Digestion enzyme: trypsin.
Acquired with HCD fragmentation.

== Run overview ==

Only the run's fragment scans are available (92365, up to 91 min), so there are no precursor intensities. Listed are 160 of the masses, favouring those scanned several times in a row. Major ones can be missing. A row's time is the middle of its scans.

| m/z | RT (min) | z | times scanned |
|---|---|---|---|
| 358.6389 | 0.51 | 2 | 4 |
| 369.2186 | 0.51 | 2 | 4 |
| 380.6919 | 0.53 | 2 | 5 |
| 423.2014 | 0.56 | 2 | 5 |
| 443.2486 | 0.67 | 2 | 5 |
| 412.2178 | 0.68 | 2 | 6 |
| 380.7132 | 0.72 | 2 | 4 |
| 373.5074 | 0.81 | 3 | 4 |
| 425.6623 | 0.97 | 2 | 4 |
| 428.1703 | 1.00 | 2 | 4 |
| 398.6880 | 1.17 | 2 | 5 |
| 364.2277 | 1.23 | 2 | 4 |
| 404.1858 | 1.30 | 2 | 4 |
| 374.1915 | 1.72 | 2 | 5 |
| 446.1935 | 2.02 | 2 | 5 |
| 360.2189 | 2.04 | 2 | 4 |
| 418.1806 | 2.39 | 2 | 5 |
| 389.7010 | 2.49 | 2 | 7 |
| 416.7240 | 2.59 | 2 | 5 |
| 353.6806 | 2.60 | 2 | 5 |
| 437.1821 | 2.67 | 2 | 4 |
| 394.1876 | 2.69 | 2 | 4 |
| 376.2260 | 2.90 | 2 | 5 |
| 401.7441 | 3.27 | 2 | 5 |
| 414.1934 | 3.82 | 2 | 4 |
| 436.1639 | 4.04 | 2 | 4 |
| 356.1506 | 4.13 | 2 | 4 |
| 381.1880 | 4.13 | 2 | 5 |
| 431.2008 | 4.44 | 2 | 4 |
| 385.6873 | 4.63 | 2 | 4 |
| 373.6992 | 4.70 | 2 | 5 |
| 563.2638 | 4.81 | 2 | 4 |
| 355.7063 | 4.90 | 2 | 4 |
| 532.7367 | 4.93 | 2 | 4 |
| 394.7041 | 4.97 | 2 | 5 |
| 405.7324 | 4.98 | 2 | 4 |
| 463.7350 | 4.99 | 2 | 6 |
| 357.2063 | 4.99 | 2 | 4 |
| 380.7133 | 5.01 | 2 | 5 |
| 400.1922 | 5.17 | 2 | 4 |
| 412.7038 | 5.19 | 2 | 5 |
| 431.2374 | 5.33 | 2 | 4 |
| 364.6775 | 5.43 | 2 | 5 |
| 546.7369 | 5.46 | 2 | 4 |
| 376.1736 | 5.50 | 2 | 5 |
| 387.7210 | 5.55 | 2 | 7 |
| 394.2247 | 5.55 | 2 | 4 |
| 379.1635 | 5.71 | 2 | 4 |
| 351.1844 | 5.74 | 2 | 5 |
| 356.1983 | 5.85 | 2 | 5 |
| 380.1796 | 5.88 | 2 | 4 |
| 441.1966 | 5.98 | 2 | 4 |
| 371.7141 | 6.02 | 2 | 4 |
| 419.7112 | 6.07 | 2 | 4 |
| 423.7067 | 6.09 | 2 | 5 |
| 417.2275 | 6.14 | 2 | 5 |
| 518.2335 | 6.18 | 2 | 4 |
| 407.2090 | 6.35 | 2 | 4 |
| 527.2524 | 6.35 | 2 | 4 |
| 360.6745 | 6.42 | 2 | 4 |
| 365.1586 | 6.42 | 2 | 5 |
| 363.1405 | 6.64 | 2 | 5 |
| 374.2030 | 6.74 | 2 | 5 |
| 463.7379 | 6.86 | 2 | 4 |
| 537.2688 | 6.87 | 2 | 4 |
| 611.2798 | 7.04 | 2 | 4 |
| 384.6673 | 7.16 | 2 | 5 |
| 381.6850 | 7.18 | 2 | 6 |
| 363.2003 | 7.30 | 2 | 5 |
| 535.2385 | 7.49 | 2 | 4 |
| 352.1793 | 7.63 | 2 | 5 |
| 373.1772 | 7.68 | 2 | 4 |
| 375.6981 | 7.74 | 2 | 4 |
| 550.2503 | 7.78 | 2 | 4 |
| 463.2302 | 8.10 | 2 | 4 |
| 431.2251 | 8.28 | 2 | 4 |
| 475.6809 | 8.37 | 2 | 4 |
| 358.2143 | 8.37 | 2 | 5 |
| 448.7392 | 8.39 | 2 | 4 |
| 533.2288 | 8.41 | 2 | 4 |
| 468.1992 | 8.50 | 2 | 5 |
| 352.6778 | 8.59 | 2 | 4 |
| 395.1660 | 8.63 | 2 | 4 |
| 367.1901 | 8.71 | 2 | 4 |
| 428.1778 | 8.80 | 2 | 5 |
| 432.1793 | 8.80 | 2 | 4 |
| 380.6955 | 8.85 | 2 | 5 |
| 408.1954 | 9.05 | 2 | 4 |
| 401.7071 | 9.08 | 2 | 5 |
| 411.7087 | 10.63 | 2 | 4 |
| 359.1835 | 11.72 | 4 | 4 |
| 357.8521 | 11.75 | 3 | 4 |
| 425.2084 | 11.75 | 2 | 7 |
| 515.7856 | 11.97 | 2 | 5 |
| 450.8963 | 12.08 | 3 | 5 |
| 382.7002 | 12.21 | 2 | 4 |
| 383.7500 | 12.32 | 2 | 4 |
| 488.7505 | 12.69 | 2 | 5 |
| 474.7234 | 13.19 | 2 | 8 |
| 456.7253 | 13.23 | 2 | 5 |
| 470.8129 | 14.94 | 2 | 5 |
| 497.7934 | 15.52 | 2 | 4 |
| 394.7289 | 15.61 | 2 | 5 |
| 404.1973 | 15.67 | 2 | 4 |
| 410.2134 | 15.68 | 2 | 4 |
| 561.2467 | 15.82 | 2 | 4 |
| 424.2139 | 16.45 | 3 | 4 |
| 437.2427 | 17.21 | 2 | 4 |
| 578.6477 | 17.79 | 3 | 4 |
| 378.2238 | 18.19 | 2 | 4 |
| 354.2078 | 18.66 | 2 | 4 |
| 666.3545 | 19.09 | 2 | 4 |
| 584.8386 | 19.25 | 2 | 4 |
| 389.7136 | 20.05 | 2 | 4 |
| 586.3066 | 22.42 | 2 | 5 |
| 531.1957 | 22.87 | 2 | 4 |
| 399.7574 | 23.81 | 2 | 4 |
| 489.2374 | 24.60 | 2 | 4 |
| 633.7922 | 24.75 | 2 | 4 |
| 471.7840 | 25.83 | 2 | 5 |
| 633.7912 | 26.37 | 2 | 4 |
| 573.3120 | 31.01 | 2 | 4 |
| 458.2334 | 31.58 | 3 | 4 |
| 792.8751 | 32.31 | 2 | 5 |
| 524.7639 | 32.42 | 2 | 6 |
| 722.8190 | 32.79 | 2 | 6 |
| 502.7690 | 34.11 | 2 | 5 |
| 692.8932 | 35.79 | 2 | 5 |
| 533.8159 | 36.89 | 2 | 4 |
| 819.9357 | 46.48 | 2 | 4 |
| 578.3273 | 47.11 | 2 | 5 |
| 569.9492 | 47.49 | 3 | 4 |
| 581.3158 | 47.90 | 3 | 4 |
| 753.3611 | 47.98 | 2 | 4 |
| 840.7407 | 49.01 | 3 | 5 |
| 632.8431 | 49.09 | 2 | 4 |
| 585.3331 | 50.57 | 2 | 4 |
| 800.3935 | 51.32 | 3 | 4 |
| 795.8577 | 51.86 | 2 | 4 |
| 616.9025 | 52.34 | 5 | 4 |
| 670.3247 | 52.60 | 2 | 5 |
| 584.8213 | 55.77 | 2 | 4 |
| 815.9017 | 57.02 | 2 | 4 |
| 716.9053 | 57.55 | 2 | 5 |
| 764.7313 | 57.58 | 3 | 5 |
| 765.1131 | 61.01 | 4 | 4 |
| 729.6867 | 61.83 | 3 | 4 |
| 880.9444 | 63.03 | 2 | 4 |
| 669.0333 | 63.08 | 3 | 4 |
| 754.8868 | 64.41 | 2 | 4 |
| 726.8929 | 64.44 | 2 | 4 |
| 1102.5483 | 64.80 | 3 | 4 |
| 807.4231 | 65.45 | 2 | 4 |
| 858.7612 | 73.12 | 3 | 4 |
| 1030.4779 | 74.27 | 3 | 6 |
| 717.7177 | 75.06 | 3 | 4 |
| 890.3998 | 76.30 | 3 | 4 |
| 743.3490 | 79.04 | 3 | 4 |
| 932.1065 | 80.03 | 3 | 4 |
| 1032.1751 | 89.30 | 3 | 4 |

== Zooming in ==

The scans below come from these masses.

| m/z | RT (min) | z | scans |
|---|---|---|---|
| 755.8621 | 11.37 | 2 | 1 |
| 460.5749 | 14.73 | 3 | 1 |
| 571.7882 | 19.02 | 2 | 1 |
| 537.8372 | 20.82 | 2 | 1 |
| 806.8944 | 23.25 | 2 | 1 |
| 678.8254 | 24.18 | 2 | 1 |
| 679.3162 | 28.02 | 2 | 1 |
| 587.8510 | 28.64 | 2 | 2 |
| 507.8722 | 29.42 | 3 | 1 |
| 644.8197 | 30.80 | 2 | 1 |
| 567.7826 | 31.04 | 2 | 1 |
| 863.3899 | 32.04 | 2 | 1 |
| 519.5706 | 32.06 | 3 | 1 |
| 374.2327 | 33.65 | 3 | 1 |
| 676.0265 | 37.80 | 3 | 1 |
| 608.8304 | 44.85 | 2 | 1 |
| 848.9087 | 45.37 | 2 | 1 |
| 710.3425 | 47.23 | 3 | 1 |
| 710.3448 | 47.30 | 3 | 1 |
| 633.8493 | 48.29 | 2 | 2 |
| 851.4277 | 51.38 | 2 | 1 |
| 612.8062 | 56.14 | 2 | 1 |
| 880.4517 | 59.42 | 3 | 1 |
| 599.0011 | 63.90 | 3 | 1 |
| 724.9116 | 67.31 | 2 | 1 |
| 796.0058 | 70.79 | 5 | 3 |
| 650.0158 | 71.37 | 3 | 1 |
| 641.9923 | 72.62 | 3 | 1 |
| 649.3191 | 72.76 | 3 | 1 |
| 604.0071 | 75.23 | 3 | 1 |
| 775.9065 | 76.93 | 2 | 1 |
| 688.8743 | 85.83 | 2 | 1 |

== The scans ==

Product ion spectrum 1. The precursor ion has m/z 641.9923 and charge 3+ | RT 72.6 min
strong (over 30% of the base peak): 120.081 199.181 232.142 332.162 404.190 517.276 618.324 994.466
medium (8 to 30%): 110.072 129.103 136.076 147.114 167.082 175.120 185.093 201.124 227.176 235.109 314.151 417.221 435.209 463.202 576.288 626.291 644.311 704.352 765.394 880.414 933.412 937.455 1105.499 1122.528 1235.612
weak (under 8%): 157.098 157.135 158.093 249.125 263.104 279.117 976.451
Assignments: 175.120 [y1] | 232.142 [y2] | 404.190 [y4] | 517.276 [y5] | 618.324 [y6] | 765.394 [y7] | 880.414 [y8] | 994.466 [y10] | 1122.528 [y11] | 1235.612 [y12] | 227.176 [b2] | 158.093 [y1-17] | 976.451 [y10-18] | 1105.499 [y11-17] | 199.181 [a2] | 157.098 [int(PS-28)] | 167.082 [int(PS-18)] | 185.093 [int(PS)] | 235.109 [int(SF)] | 249.125 [int(FT)] | 263.104 [int(DF)] | 279.117 [int(FM)] | 314.151 [int(PSF-18)] | 332.162 [int(PSF)] | 463.202 [int(PSFM)] | 576.288 [int(PSFML)] | 704.352 [int(PSFMLQ)] | 120.081 [F immonium]
Call: IIPSFMLQGGDFTLGDGR
ID confidence: moderate
Other contenders: IIPSFMIQGGDFTLGDGR (very low)
Leucine and isoleucine cannot be told apart here.

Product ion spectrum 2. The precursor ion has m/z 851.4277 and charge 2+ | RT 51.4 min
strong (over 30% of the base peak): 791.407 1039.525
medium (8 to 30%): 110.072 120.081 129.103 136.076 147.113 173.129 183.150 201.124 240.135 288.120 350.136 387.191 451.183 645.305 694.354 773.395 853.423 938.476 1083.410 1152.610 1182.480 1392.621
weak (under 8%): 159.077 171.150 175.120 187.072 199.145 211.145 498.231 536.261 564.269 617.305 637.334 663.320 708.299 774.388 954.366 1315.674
Assignments: 147.113 [y1] | 637.334 [y6] | 694.354 [y7] | 791.407 [y8] | 938.476 [y9] | 1039.525 [y10] | 1152.610 [y11] | 1315.674 [y12] | 201.124 [b2] | 387.191 [b4] | 129.103 [y1-18] | 773.395 [y8-18] | 774.388 [y8-17] | 240.135 [b3-18] | 173.129 [a2] | 159.077 [int(TG)] | 187.072 [int(GE)] | 288.120 [int(TGE)] | 350.136 [int(GEY)] | 451.183 [int(TGEY)] | 498.231 [int(PGGGTQ)] | 120.081 [F immonium] | 136.076 [Y immonium]
Call: VTGEYLTFPGGGTQFK
ID confidence: very high

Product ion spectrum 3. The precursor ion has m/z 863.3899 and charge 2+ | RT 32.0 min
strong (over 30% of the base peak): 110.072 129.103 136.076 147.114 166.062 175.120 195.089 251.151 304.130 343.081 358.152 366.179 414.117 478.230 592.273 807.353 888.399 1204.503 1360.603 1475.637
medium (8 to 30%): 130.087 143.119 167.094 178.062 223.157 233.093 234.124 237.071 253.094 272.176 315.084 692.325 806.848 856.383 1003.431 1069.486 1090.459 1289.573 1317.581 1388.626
Assignments: 175.120 [y1] | 478.230 [y4] | 692.325 [y6] | 807.353 [y7] | 1069.486 [y9] | 1289.573 [y11] | 1360.603 [y12] | 1475.637 [y13] | 806.848 [y14(2+)] | 251.151 [b2] | 366.179 [b3] | 223.157 [a2] | 253.094 [int(HD)] | 110.072 [H immonium] | 136.076 [Y immonium]
Call: IHDAGYYVDVDTSDR
ID confidence: very high

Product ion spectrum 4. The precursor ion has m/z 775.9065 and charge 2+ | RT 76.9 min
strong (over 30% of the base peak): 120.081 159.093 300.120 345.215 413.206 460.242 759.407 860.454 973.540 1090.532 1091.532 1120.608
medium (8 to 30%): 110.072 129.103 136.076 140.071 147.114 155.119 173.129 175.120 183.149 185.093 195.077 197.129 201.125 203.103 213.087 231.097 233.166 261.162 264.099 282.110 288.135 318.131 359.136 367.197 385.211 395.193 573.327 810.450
Assignments: 147.114 [y1] | 345.215 [y3] | 460.242 [y4] | 573.327 [y5] | 759.407 [y6] | 860.454 [y7] | 973.540 [y8] | 1120.608 [y9] | 231.097 [b2] | 318.131 [b3] | 129.103 [y1-18] | 213.087 [b2-18] | 300.120 [b3-18] | 413.206 [b4-18] | 203.103 [a2] | 173.129 [int(SI-28)] | 201.125 [int(SI)] | 233.166 [int(IF-28)] | 261.162 [int(IF)] | 288.135 [int(TW)] | 120.081 [F immonium] | 159.093 [W immonium]
Call: ETSIFLTWIDPTK
ID confidence: very high

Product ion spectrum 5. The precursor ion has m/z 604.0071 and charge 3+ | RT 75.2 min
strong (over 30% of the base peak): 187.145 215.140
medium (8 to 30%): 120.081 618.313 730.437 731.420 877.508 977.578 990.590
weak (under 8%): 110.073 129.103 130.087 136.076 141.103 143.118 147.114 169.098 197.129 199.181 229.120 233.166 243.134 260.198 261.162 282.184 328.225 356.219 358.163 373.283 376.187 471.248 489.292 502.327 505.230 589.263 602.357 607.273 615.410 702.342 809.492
Assignments: 147.114 [y1] | 809.492 [y7] | 977.578 [y9] | 489.292 [y9(2+)] | 607.273 [b5] | 129.103 [y1-18] | 130.087 [y1-17] | 589.263 [b5-18] | 702.342 [b6-18] | 110.073 [H immonium] | 136.076 [Y immonium]
Call: QLSDYIIPALVEALHK
ID confidence: high
Probably co-isolated: TLLFDIELLK [z=2] - 215.140 [b2] | 260.198 [y2] | 328.225 [b3] | 373.283 [y3] | 502.327 [y4] | 615.410 [y5] | 730.437 [y6] | 877.508 [y7] | 990.590 [y8]

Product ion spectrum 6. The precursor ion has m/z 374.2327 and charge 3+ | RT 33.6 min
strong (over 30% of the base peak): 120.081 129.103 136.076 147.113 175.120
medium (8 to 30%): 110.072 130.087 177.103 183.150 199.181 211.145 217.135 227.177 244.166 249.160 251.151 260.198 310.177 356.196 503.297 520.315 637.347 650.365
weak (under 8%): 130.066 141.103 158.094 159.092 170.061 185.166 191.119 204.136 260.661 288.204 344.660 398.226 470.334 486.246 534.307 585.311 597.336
Assignments: 175.120 [y1] | 486.246 [y4] | 585.311 [y5] | 398.226 [y7(2+)] | 227.177 [b2] | 158.094 [y1-17] | 199.181 [a2] | 110.072 [H immonium]
Call: LLVPLVSSHR
ID confidence: moderate

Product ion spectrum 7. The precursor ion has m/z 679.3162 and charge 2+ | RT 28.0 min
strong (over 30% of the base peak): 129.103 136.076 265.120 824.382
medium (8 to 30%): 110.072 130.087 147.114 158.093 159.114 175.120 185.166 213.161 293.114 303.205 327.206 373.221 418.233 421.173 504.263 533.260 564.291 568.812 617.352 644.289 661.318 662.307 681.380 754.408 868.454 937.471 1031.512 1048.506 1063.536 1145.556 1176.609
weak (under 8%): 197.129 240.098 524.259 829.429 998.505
Assignments: 147.114 [y1] | 303.205 [y3] | 418.233 [y4] | 533.260 [y5] | 661.318 [y6] | 824.382 [y7] | 937.471 [y8] | 293.114 [b2] | 421.173 [b3] | 129.103 [y1-18] | 130.087 [y1-17] | 644.289 [y6-17] | 1048.506 [y9-17] | 524.259 [y9-18(2+)] | 265.120 [a2] | 136.076 [Y immonium]
Call: YEQLYQDN(deam)GVK
ID confidence: very high

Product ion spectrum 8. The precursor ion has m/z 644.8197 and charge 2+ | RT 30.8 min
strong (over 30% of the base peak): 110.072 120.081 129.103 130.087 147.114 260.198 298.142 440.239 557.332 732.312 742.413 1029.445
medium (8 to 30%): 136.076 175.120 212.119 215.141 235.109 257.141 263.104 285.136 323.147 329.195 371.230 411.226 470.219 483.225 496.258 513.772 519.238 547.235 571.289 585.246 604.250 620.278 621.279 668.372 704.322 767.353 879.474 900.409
Assignments: 147.114 [y1] | 260.198 [y2] | 557.332 [y5] | 742.413 [y7] | 879.474 [y8] | 440.239 [y8(2+)] | 513.772 [y9(2+)] | 571.289 [y10(2+)] | 263.104 [b2] | 547.235 [b4] | 604.250 [b5] | 732.312 [b6] | 900.409 [b8] | 1029.445 [b9] | 129.103 [y1-18] | 130.087 [y1-17] | 371.230 [y3-18] | 668.372 [y6-17] | 235.109 [a2] | 519.238 [a4] | 704.322 [a6] | 257.141 [int(FH-28)] | 285.136 [int(FH)] | 298.142 [int(PAE)] | 323.147 [int(HGQ)] | 411.226 [int(PAEL)] | 470.219 [int(FHGQ)] | 110.072 [H immonium] | 120.081 [F immonium]
Call: FDFHGQPAELK
ID confidence: very high

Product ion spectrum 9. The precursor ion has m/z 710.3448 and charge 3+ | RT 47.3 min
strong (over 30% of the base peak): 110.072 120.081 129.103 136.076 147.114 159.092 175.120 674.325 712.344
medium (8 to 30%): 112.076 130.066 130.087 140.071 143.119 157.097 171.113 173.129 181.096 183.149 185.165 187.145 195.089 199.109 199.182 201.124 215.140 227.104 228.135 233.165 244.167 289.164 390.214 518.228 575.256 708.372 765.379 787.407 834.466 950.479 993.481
Assignments: 175.120 [y1] | 289.164 [y2] | 575.256 [y6] | 674.325 [y7] | 787.407 [y8] | 950.479 [y9] | 993.481 [b11] | 228.135 [int(AGV)] | 110.072 [H immonium] | 136.076 [Y immonium] | 159.092 [W immonium]
Call: AGHAGVTLGDNWYIVGGGDNR
ID confidence: high

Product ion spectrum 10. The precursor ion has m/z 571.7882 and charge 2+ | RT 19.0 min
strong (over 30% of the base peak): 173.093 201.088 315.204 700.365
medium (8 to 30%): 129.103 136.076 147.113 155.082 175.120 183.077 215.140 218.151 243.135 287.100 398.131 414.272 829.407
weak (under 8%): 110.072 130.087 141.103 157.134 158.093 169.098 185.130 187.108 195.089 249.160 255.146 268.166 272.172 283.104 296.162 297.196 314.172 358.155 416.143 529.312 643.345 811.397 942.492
Assignments: 147.113 [y1] | 218.151 [y2] | 315.204 [y3] | 414.272 [y4] | 643.345 [y6] | 700.365 [y7] | 829.407 [y8] | 942.492 [y9] | 201.088 [b2] | 314.172 [b3] | 129.103 [y1-18] | 130.087 [y1-17] | 297.196 [y3-18] | 811.397 [y8-18] | 183.077 [b2-18] | 296.162 [b3-18] | 173.093 [a2] | 141.103 [int(PA-28)] | 157.134 [int(AL-28)] | 169.098 [int(PA)] | 185.130 [int(AL)] | 215.140 [int(LE-28)] | 243.135 [int(LE)] | 268.166 [int(VPA)] | 287.100 [int(GND)] | 416.143 [int(EGND)]
Call: EALEGNDVPAK
ID confidence: very high

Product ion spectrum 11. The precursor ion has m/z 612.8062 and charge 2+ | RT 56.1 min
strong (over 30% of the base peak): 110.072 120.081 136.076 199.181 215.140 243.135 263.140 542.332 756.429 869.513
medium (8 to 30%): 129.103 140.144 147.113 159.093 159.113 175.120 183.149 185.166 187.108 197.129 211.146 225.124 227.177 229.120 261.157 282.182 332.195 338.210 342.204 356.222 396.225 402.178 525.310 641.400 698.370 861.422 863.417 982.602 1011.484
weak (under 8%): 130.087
Assignments: 263.140 [y2] | 187.108 [b2] | 698.370 [b6] | 861.422 [b7] | 159.113 [a2] | 402.178 [int(HYT)] | 110.072 [H immonium] | 120.081 [F immonium] | 136.076 [Y immonium]
Call: VSNFLHYTPF
ID confidence: low

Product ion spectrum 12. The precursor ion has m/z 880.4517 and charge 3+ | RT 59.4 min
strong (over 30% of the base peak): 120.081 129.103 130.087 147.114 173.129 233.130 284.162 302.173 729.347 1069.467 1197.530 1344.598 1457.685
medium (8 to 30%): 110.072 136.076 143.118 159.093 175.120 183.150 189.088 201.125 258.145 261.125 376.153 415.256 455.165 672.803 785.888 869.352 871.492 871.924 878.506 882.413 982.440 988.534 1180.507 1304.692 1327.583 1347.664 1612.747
Assignments: 147.114 [y1] | 871.492 [y9] | 988.534 [y19(2+)] | 201.125 [b2] | 129.103 [y1-18] | 130.087 [y1-17] | 173.129 [a2] | 376.153 [int(PYD)] | 120.081 [F immonium] | 136.076 [Y immonium]
Call: SLPYDSPGQTFVAFEKPEGVLATGK as its M+1 isotope
ID confidence: low

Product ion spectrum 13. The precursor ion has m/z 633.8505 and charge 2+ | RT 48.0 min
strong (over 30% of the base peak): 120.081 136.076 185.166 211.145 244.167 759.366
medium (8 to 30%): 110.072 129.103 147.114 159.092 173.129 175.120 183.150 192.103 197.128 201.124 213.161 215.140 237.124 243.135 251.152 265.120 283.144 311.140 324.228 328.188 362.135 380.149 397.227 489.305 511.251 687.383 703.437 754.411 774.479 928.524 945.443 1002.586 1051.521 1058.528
Assignments: 147.114 [y1] | 489.305 [y5] | 703.437 [y7] | 774.479 [y8] | 1002.586 [y10] | 265.120 [b2] | 380.149 [b3] | 129.103 [y1-18] | 201.124 [y2-17] | 362.135 [b3-18] | 237.124 [a2] | 136.076 [Y immonium]
Call: YTDIATLGTLAK
ID confidence: low
Other contenders: YTDIATIGTLAK (low)
Leucine and isoleucine cannot be told apart here.

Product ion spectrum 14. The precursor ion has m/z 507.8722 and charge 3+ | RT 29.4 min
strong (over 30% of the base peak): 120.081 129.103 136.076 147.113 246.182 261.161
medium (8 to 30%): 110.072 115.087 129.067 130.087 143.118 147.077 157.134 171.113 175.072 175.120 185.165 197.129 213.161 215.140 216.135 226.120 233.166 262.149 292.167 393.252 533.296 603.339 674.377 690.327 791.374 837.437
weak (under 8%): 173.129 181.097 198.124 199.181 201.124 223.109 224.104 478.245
Assignments: no ion series assigned
Call: no reliable match

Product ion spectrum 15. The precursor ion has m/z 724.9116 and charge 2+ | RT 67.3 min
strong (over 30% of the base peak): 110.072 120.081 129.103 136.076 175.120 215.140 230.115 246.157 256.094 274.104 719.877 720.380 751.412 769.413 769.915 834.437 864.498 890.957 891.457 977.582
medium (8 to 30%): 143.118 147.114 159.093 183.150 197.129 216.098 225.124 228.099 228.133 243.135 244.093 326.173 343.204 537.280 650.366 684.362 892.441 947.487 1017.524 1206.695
Assignments: 175.120 [y1] | 537.280 [y4] | 650.366 [y5] | 751.412 [y6] | 864.498 [y7] | 977.582 [y8] | 1206.695 [y10] | 243.135 [b2] | 225.124 [b2-18] | 326.173 [b3-18] | 215.140 [a2] | 120.081 [F immonium]
Call: EITQLLTLTNFR
ID confidence: very high

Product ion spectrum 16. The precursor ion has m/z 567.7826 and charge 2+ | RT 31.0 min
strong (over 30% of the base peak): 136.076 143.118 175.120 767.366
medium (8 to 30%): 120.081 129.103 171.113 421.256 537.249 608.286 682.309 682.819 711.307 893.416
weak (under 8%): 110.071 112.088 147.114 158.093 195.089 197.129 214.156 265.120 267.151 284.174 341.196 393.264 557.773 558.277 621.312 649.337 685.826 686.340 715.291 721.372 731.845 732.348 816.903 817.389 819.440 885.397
Assignments: 175.120 [y1] | 537.249 [y5] | 608.286 [y6] | 721.372 [y7] | 893.416 [y9] | 158.093 [y1-17] | 214.156 [a2] | 112.088 [R-17 immonium]
Call: QLGDLAMSSGR
ID confidence: high

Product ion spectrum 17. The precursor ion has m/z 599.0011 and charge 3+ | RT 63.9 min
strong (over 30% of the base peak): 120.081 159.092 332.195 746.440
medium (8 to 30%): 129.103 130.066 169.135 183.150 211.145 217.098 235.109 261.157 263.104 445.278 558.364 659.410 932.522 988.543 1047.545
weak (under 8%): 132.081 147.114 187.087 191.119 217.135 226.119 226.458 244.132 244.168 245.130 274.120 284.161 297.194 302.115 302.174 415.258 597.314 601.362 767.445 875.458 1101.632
Assignments: 147.114 [y1] | 244.168 [y2] | 191.119 [y3(2+)] | 297.194 [y5(2+)] | 767.445 [y7] | 226.119 [b3] | 129.103 [y1-18] | 332.195 [y6-17(2+)] | 120.081 [F immonium]
Call: AGPVPFFAAGISSVLHPK
ID confidence: high

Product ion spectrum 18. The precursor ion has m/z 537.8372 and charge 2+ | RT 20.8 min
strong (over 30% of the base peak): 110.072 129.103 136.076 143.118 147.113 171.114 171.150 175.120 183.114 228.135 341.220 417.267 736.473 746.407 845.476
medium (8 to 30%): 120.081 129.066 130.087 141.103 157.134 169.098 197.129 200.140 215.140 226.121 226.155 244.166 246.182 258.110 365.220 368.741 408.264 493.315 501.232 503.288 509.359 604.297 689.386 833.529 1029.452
Assignments: 147.113 [y1] | 244.166 [y2] | 341.220 [y3] | 736.473 [y7] | 368.741 [y7(2+)] | 833.529 [y8] | 417.267 [y8(2+)] | 171.114 [b2] | 129.103 [y1-18] | 130.087 [y1-17] | 226.155 [y2-18] | 143.118 [a2] | 365.220 [int(VAPP)] | 493.315 [int(PPAVK)]
Call: AVAPPAVKPPK
ID confidence: very high

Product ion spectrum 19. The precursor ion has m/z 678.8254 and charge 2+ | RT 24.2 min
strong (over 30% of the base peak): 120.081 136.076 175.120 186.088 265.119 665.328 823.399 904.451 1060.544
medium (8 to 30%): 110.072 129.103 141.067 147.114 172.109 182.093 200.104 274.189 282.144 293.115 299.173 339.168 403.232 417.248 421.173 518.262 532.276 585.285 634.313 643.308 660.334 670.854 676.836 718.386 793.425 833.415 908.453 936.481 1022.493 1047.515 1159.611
Against scan 7, the neutral mass is about 0.98 Da lighter. Shared peaks include scan 7's b2, b3 and y1. Moved by the same mass: that scan's y4 to 417.248, y5 to 532.276, y6 to 660.334, y7 to 823.399, y8 to 936.481.
Assignments: 147.114 [y1] | 417.248 [y4] | 532.276 [y5] | 660.334 [y6] | 823.399 [y7] | 936.481 [y8] | 293.115 [b2] | 421.173 [b3] | 129.103 [y1-18] | 643.308 [y6-17] | 1047.515 [y9-17] | 265.119 [a2] | 136.076 [Y immonium]
Call: YEQLYQDNGVK
ID confidence: very high

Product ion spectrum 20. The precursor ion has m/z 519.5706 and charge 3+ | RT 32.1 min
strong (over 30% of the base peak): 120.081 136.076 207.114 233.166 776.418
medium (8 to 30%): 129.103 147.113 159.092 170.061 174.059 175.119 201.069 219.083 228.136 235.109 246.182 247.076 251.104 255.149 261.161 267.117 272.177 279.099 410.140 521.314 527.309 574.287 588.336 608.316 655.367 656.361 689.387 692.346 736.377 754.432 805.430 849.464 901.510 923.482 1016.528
Assignments: 147.113 [y1] | 527.309 [y4] | 655.367 [y5] | 754.432 [y6] | 901.510 [y7] | 1016.528 [y8] | 574.287 [y9(2+)] | 247.076 [b2] | 410.140 [b3] | 129.103 [y1-18] | 255.149 [y4-18(2+)] | 219.083 [a2] | 120.081 [F immonium] | 136.076 [Y immonium]
Call: MDYMDFVQSHRK
ID confidence: very high

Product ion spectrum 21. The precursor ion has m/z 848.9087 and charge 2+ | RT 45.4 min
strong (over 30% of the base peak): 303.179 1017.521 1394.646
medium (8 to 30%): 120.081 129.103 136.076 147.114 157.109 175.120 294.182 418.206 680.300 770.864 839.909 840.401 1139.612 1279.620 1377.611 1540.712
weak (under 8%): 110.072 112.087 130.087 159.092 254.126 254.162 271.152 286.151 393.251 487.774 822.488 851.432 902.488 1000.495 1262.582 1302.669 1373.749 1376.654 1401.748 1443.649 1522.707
Assignments: 175.120 [y1] | 303.179 [y2] | 418.206 [y3] | 680.300 [y5] | 1443.649 [y12] | 1540.712 [y13] | 770.864 [y13(2+)] | 254.162 [b2] | 902.488 [b8] | 1017.521 [b9] | 1279.620 [b11] | 1394.646 [b12] | 1522.707 [b13] | 157.109 [y1-18] | 286.151 [y2-17] | 1000.495 [b9-17] | 1262.582 [b11-17] | 1377.611 [b12-17] | 839.909 [p-18(2+)] | 840.401 [p-17(2+)] | 112.087 [R-17 immonium] | 120.081 [F immonium] | 136.076 [Y immonium]
Call: RPPGYAFIDFDDQR
ID confidence: very high
Probably co-isolated: NRPIIIDSTEYVFK [z=2] - 147.114 [y1] | 271.152 [b2] | 294.182 [y2] | 393.251 [y3] | 822.488 [b7] | 1139.612 [b10] | 1302.669 [b11] | 1401.748 [b12]

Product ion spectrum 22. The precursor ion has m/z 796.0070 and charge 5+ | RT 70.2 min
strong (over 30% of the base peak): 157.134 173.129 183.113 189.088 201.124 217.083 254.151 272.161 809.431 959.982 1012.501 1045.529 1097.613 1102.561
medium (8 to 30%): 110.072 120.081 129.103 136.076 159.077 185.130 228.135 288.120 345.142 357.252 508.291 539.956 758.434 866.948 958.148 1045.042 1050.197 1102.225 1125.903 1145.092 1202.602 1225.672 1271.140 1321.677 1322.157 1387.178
Assignments: 508.291 [y4] | 758.434 [y6] | 1097.613 [y9] | 1225.672 [y10] | 809.431 [y14(2+)] | 539.956 [y14(3+)] | 866.948 [y15(2+)] | 959.982 [y17(2+)] | 1045.042 [y19(2+)] | 1145.092 [y21(2+)] | 1202.602 [y22(2+)] | 1271.140 [y23(2+)] | 1321.677 [y24(2+)] | 1387.178 [y25(2+)] | 958.148 [y26(3+)] | 1012.501 [y27(3+)] | 1050.197 [y28(3+)] | 1102.225 [y30(3+)] | 1125.903 [y31(3+)] | 201.124 [b2] | 272.161 [b3] | 183.113 [b2-18] | 254.151 [b3-18] | 173.129 [a2] | 157.134 [int(AL-28)] | 159.077 [int(SA)] | 185.130 [int(AL)] | 189.088 [int(SE-28)] | 217.083 [int(SE)] | 228.135 [int(AGV)] | 288.120 [int(SEA)] | 345.142 [int(SEAG)] | 110.072 [H immonium] | 120.081 [F immonium] | 136.076 [Y immonium] | 1102.561 [y30(3+) M+1]
Call: ISALSEAGVIYVMTHDSIGLGEDGPTHQPIEHLVSFR
ID confidence: very high

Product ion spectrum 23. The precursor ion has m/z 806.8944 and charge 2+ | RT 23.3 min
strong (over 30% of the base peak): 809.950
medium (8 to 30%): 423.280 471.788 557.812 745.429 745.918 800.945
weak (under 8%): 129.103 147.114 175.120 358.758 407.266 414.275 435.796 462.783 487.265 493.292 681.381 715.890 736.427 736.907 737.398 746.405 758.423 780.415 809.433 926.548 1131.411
Assignments: no ion series assigned
Call: none found

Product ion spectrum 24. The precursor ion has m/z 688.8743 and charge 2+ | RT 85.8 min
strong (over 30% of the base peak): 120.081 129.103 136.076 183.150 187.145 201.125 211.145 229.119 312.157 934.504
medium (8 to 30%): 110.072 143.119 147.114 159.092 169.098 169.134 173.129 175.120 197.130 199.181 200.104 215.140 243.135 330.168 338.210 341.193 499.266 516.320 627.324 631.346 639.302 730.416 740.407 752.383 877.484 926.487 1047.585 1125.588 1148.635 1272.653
Assignments: 516.320 [y4] | 631.346 [y5] | 730.416 [y6] | 877.484 [y7] | 934.504 [y8] | 1047.585 [y9] | 1148.635 [y10] | 229.119 [b2] | 330.168 [b3] | 312.157 [b3-18] | 201.125 [a2] | 187.145 [int(IT-28)] | 197.130 [int(IT-18)] | 215.140 [int(IT)] | 120.081 [F immonium]
Call: DITLGFVDLLRD
ID confidence: very high

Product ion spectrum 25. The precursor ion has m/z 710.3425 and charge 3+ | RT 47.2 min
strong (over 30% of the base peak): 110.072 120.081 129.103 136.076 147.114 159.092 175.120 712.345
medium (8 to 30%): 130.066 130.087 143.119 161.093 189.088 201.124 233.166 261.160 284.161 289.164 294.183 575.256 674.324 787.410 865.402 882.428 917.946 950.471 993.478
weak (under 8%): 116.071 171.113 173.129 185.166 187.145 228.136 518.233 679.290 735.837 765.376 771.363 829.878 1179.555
The same precursor as scan 9 and at about the same time. Shared peaks include that scan's b11, y1, y2, y6, y7, y8 and y9.
Assignments: 175.120 [y1] | 289.164 [y2] | 518.233 [y5] | 575.256 [y6] | 674.324 [y7] | 787.410 [y8] | 950.471 [y9] | 993.478 [b11] | 1179.555 [b12] | 228.136 [int(AGV)] | 110.072 [H immonium] | 136.076 [Y immonium] | 159.092 [W immonium]
Call: AGHAGVTLGDNWYIVGGGDNR
ID confidence: high

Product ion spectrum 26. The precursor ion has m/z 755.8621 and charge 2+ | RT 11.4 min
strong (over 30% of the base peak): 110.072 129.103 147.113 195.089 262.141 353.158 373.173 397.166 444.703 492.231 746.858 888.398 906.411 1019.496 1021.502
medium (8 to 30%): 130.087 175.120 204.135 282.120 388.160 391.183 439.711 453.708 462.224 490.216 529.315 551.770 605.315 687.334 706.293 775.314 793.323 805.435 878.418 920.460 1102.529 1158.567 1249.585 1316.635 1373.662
Assignments: 147.113 [y1] | 262.141 [y2] | 391.183 [y3] | 492.231 [y4] | 605.315 [y5] | 805.435 [y7] | 920.460 [y8] | 1021.502 [y9] | 1158.567 [y10] | 1316.635 [y12] | 1373.662 [y13] | 687.334 [y13(2+)] | 195.089 [b2] | 282.120 [b3] | 353.158 [b4] | 490.216 [b5] | 706.293 [b7] | 793.323 [b8] | 397.166 [b8(2+)] | 906.411 [b9] | 453.708 [b9(2+)] | 1019.496 [b10] | 1249.585 [b12] | 129.103 [y1-18] | 130.087 [y1-17] | 373.173 [y3-18] | 775.314 [b8-18] | 388.160 [b8-18(2+)] | 888.398 [b9-18] | 444.703 [b9-18(2+)] | 1102.529 [b11-18] | 551.770 [b11-18(2+)] | 462.224 [a5] | 878.418 [a9] | 746.858 [p-18(2+)] | 110.072 [H immonium]
Call: HGSAHTDSIITEDK
ID confidence: very high

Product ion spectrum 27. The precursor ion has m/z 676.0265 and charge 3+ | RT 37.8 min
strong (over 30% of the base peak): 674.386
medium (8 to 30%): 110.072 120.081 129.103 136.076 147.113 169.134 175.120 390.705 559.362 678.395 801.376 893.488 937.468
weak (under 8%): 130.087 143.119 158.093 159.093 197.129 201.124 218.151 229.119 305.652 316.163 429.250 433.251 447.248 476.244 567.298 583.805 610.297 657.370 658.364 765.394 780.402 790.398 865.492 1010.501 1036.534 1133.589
Assignments: 147.113 [y1] | 218.151 [y2] | 790.398 [y7] | 937.468 [y8] | 1036.534 [y9] | 1133.589 [y10] | 567.298 [y10(2+)] | 610.297 [b6] | 305.652 [b6(2+)] | 780.402 [b8] | 390.705 [b8(2+)] | 893.488 [b9] | 447.248 [b9(2+)] | 129.103 [y1-18] | 130.087 [y1-17] | 201.124 [y2-17] | 865.492 [a9] | 110.072 [H immonium] | 120.081 [F immonium]
Call: KGGTEHLGLPVFNTVEEAK
ID confidence: very high

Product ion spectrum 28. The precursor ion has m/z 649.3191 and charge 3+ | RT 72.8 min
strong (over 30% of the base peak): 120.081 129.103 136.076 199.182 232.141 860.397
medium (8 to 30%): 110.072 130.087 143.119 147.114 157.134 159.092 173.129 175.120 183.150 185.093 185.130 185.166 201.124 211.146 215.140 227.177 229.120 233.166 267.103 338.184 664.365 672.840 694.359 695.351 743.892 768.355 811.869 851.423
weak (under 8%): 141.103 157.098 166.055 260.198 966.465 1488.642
Assignments: 175.120 [y1] | 232.141 [y2] | 768.355 [y14(2+)] | 811.869 [y15(2+)] | 860.397 [y16(2+)] | 227.177 [b2] | 199.182 [a2] | 120.081 [F immonium]
Call: IIPSFMIQGGDFTLGDGR + a sodium ion in place of a proton (+21.982 Da) (site open)
ID confidence: very low
Other contenders: IIPSFMLQGGDFTLGDGR and a sodium ion in place of a proton (+21.982 Da), position not fixed by the fragments (very low)
Leucine and isoleucine cannot be told apart here.

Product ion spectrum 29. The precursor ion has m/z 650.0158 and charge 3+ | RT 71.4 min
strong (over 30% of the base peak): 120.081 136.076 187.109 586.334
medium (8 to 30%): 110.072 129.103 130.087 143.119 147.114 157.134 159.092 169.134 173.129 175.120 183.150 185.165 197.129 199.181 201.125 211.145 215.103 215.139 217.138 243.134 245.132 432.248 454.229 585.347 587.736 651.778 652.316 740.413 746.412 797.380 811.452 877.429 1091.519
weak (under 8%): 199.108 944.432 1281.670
Assignments: 147.114 [y1] | 432.248 [y4] | 1281.670 [y12] | 746.412 [y14(2+)] | 215.103 [b2] | 1091.519 [b10] | 129.103 [y1-18] | 130.087 [y1-17] | 187.109 [a2]
Call: DVIEPLESVSVNVIPTSK with a sodium ion in place of a proton (+21.982 Da) (unlocalised)
ID confidence: low

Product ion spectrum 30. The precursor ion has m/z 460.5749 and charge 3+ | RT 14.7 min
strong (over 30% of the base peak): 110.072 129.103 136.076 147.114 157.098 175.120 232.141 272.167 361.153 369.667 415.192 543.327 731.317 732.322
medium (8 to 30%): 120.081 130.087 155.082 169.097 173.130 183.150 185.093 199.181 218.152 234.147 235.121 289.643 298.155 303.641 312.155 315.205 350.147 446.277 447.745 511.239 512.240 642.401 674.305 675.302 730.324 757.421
Assignments: 175.120 [y1] | 446.277 [y4] | 543.327 [y5] | 272.167 [y5(2+)] | 642.401 [y6] | 757.421 [y7] | 447.745 [y8(2+)] | 312.155 [b5(2+)] | 369.667 [b6(2+)] | 303.641 [b5-17(2+)] | 361.153 [b6-17(2+)] | 350.147 [int(PHD)] | 110.072 [H immonium]
Call: KMEPHDVPAVTR
ID confidence: very high

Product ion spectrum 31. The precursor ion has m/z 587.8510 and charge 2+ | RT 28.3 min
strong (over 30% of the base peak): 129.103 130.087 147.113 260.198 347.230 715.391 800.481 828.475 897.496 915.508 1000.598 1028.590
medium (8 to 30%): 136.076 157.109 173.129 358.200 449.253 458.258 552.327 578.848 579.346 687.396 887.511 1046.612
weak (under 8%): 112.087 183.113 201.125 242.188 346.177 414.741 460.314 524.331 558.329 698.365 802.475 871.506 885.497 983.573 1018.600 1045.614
Assignments: 147.113 [y1] | 260.198 [y2] | 347.230 [y3] | 460.314 [y4] | 1018.600 [y9] | 552.327 [b5] | 715.391 [b6] | 358.200 [b6(2+)] | 828.475 [b7] | 414.741 [b7(2+)] | 915.508 [b8] | 458.258 [b8(2+)] | 1028.590 [b9] | 129.103 [y1-18] | 130.087 [y1-17] | 242.188 [y2-18] | 698.365 [b6-17] | 897.496 [b8-18] | 449.253 [b8-18(2+)] | 524.331 [a5] | 687.396 [a6] | 800.481 [a7] | 887.511 [a8] | 1000.598 [a9] | 578.848 [p-18(2+)] | 579.346 [p-17(2+)] | 173.129 [int(IS-28)] | 183.113 [int(IS-18)] | 201.125 [int(IS)] | 112.087 [R-17 immonium] | 136.076 [Y immonium]
Call: RPQGLYISLK
ID confidence: very high

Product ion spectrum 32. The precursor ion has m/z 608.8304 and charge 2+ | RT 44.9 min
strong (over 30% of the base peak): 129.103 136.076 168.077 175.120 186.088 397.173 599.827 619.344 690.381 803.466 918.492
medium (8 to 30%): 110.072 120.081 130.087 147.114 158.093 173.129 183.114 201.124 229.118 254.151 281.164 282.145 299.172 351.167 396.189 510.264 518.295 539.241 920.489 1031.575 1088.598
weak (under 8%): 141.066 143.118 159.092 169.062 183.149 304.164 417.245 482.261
Assignments: 175.120 [y1] | 304.164 [y2] | 417.245 [y3] | 518.295 [y4] | 619.344 [y5] | 690.381 [y6] | 803.466 [y7] | 918.492 [y8] | 1031.575 [y9] | 1088.598 [y10] | 186.088 [b2] | 299.172 [b3] | 168.077 [b2-18] | 169.062 [b2-17] | 281.164 [b3-18] | 282.145 [b3-17] | 396.189 [b4-18] | 397.173 [b4-17] | 158.093 [a2] | 599.827 [p-18(2+)] | 201.124 [int(ID-28)] | 229.118 [int(ID)]
Call: QGIDLATTLER
ID confidence: very high

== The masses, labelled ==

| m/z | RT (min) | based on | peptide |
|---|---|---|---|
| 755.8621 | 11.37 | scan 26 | HGSAHTDSIITEDK |
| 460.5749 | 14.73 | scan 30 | KMEPHDVPAVTR |
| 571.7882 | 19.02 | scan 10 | EALEGNDVPAK |
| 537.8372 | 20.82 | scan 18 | AVAPPAVKPPK |
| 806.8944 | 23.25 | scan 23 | unknown |
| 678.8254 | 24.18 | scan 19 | YEQLYQDNGVK |
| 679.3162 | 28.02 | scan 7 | YEQLYQDN(deam)GVK |
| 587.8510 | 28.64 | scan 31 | RPQGLYISLK |
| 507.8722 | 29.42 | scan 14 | unknown |
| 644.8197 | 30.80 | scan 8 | FDFHGQPAELK |
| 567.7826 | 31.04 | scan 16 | QLGDLAMSSGR |
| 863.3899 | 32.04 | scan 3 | IHDAGYYVDVDTSDR |
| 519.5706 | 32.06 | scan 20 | MDYMDFVQSHRK |
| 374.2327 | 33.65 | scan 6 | LLVPLVSSHR (uncertain) |
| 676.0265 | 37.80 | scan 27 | KGGTEHLGLPVFNTVEEAK |
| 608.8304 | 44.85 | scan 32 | QGIDLATTLER |
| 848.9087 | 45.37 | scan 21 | RPPGYAFIDFDDQR |
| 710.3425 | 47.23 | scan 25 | AGHAGVTLGDNWYIVGGGDNR |
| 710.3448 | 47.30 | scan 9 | AGHAGVTLGDNWYIVGGGDNR |
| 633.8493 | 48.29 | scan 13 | YTDIATLGTLAK (I or L uncertain) |
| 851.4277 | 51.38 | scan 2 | VTGEYLTFPGGGTQFK |
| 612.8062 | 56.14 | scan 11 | VSNFLHYTPF (uncertain) |
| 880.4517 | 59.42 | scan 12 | SLPYDSPGQTFVAFEKPEGVLATGK as its M+1 isotope (uncertain) |
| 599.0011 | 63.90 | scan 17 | AGPVPFFAAGISSVLHPK |
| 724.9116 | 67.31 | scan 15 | EITQLLTLTNFR |
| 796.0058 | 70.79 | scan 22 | ISALSEAGVIYVMTHDSIGLGEDGPTHQPIEHLVSFR |
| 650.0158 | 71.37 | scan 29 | DVIEPLESVSVNVIPTSK, carrying a sodium ion in place of a proton (+21.982 Da) at an undetermined site (only a guess) |
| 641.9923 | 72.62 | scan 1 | IIPSFMLQGGDFTLGDGR (I or L uncertain) |
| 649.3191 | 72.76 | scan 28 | IIPSFMIQGGDFTLGDGR + a sodium ion in place of a proton (+21.982 Da) (site open) (only a guess) |
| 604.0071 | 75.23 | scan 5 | QLSDYIIPALVEALHK |
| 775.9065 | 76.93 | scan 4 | ETSIFLTWIDPTK |
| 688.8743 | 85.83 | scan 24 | DITLGFVDLLRD |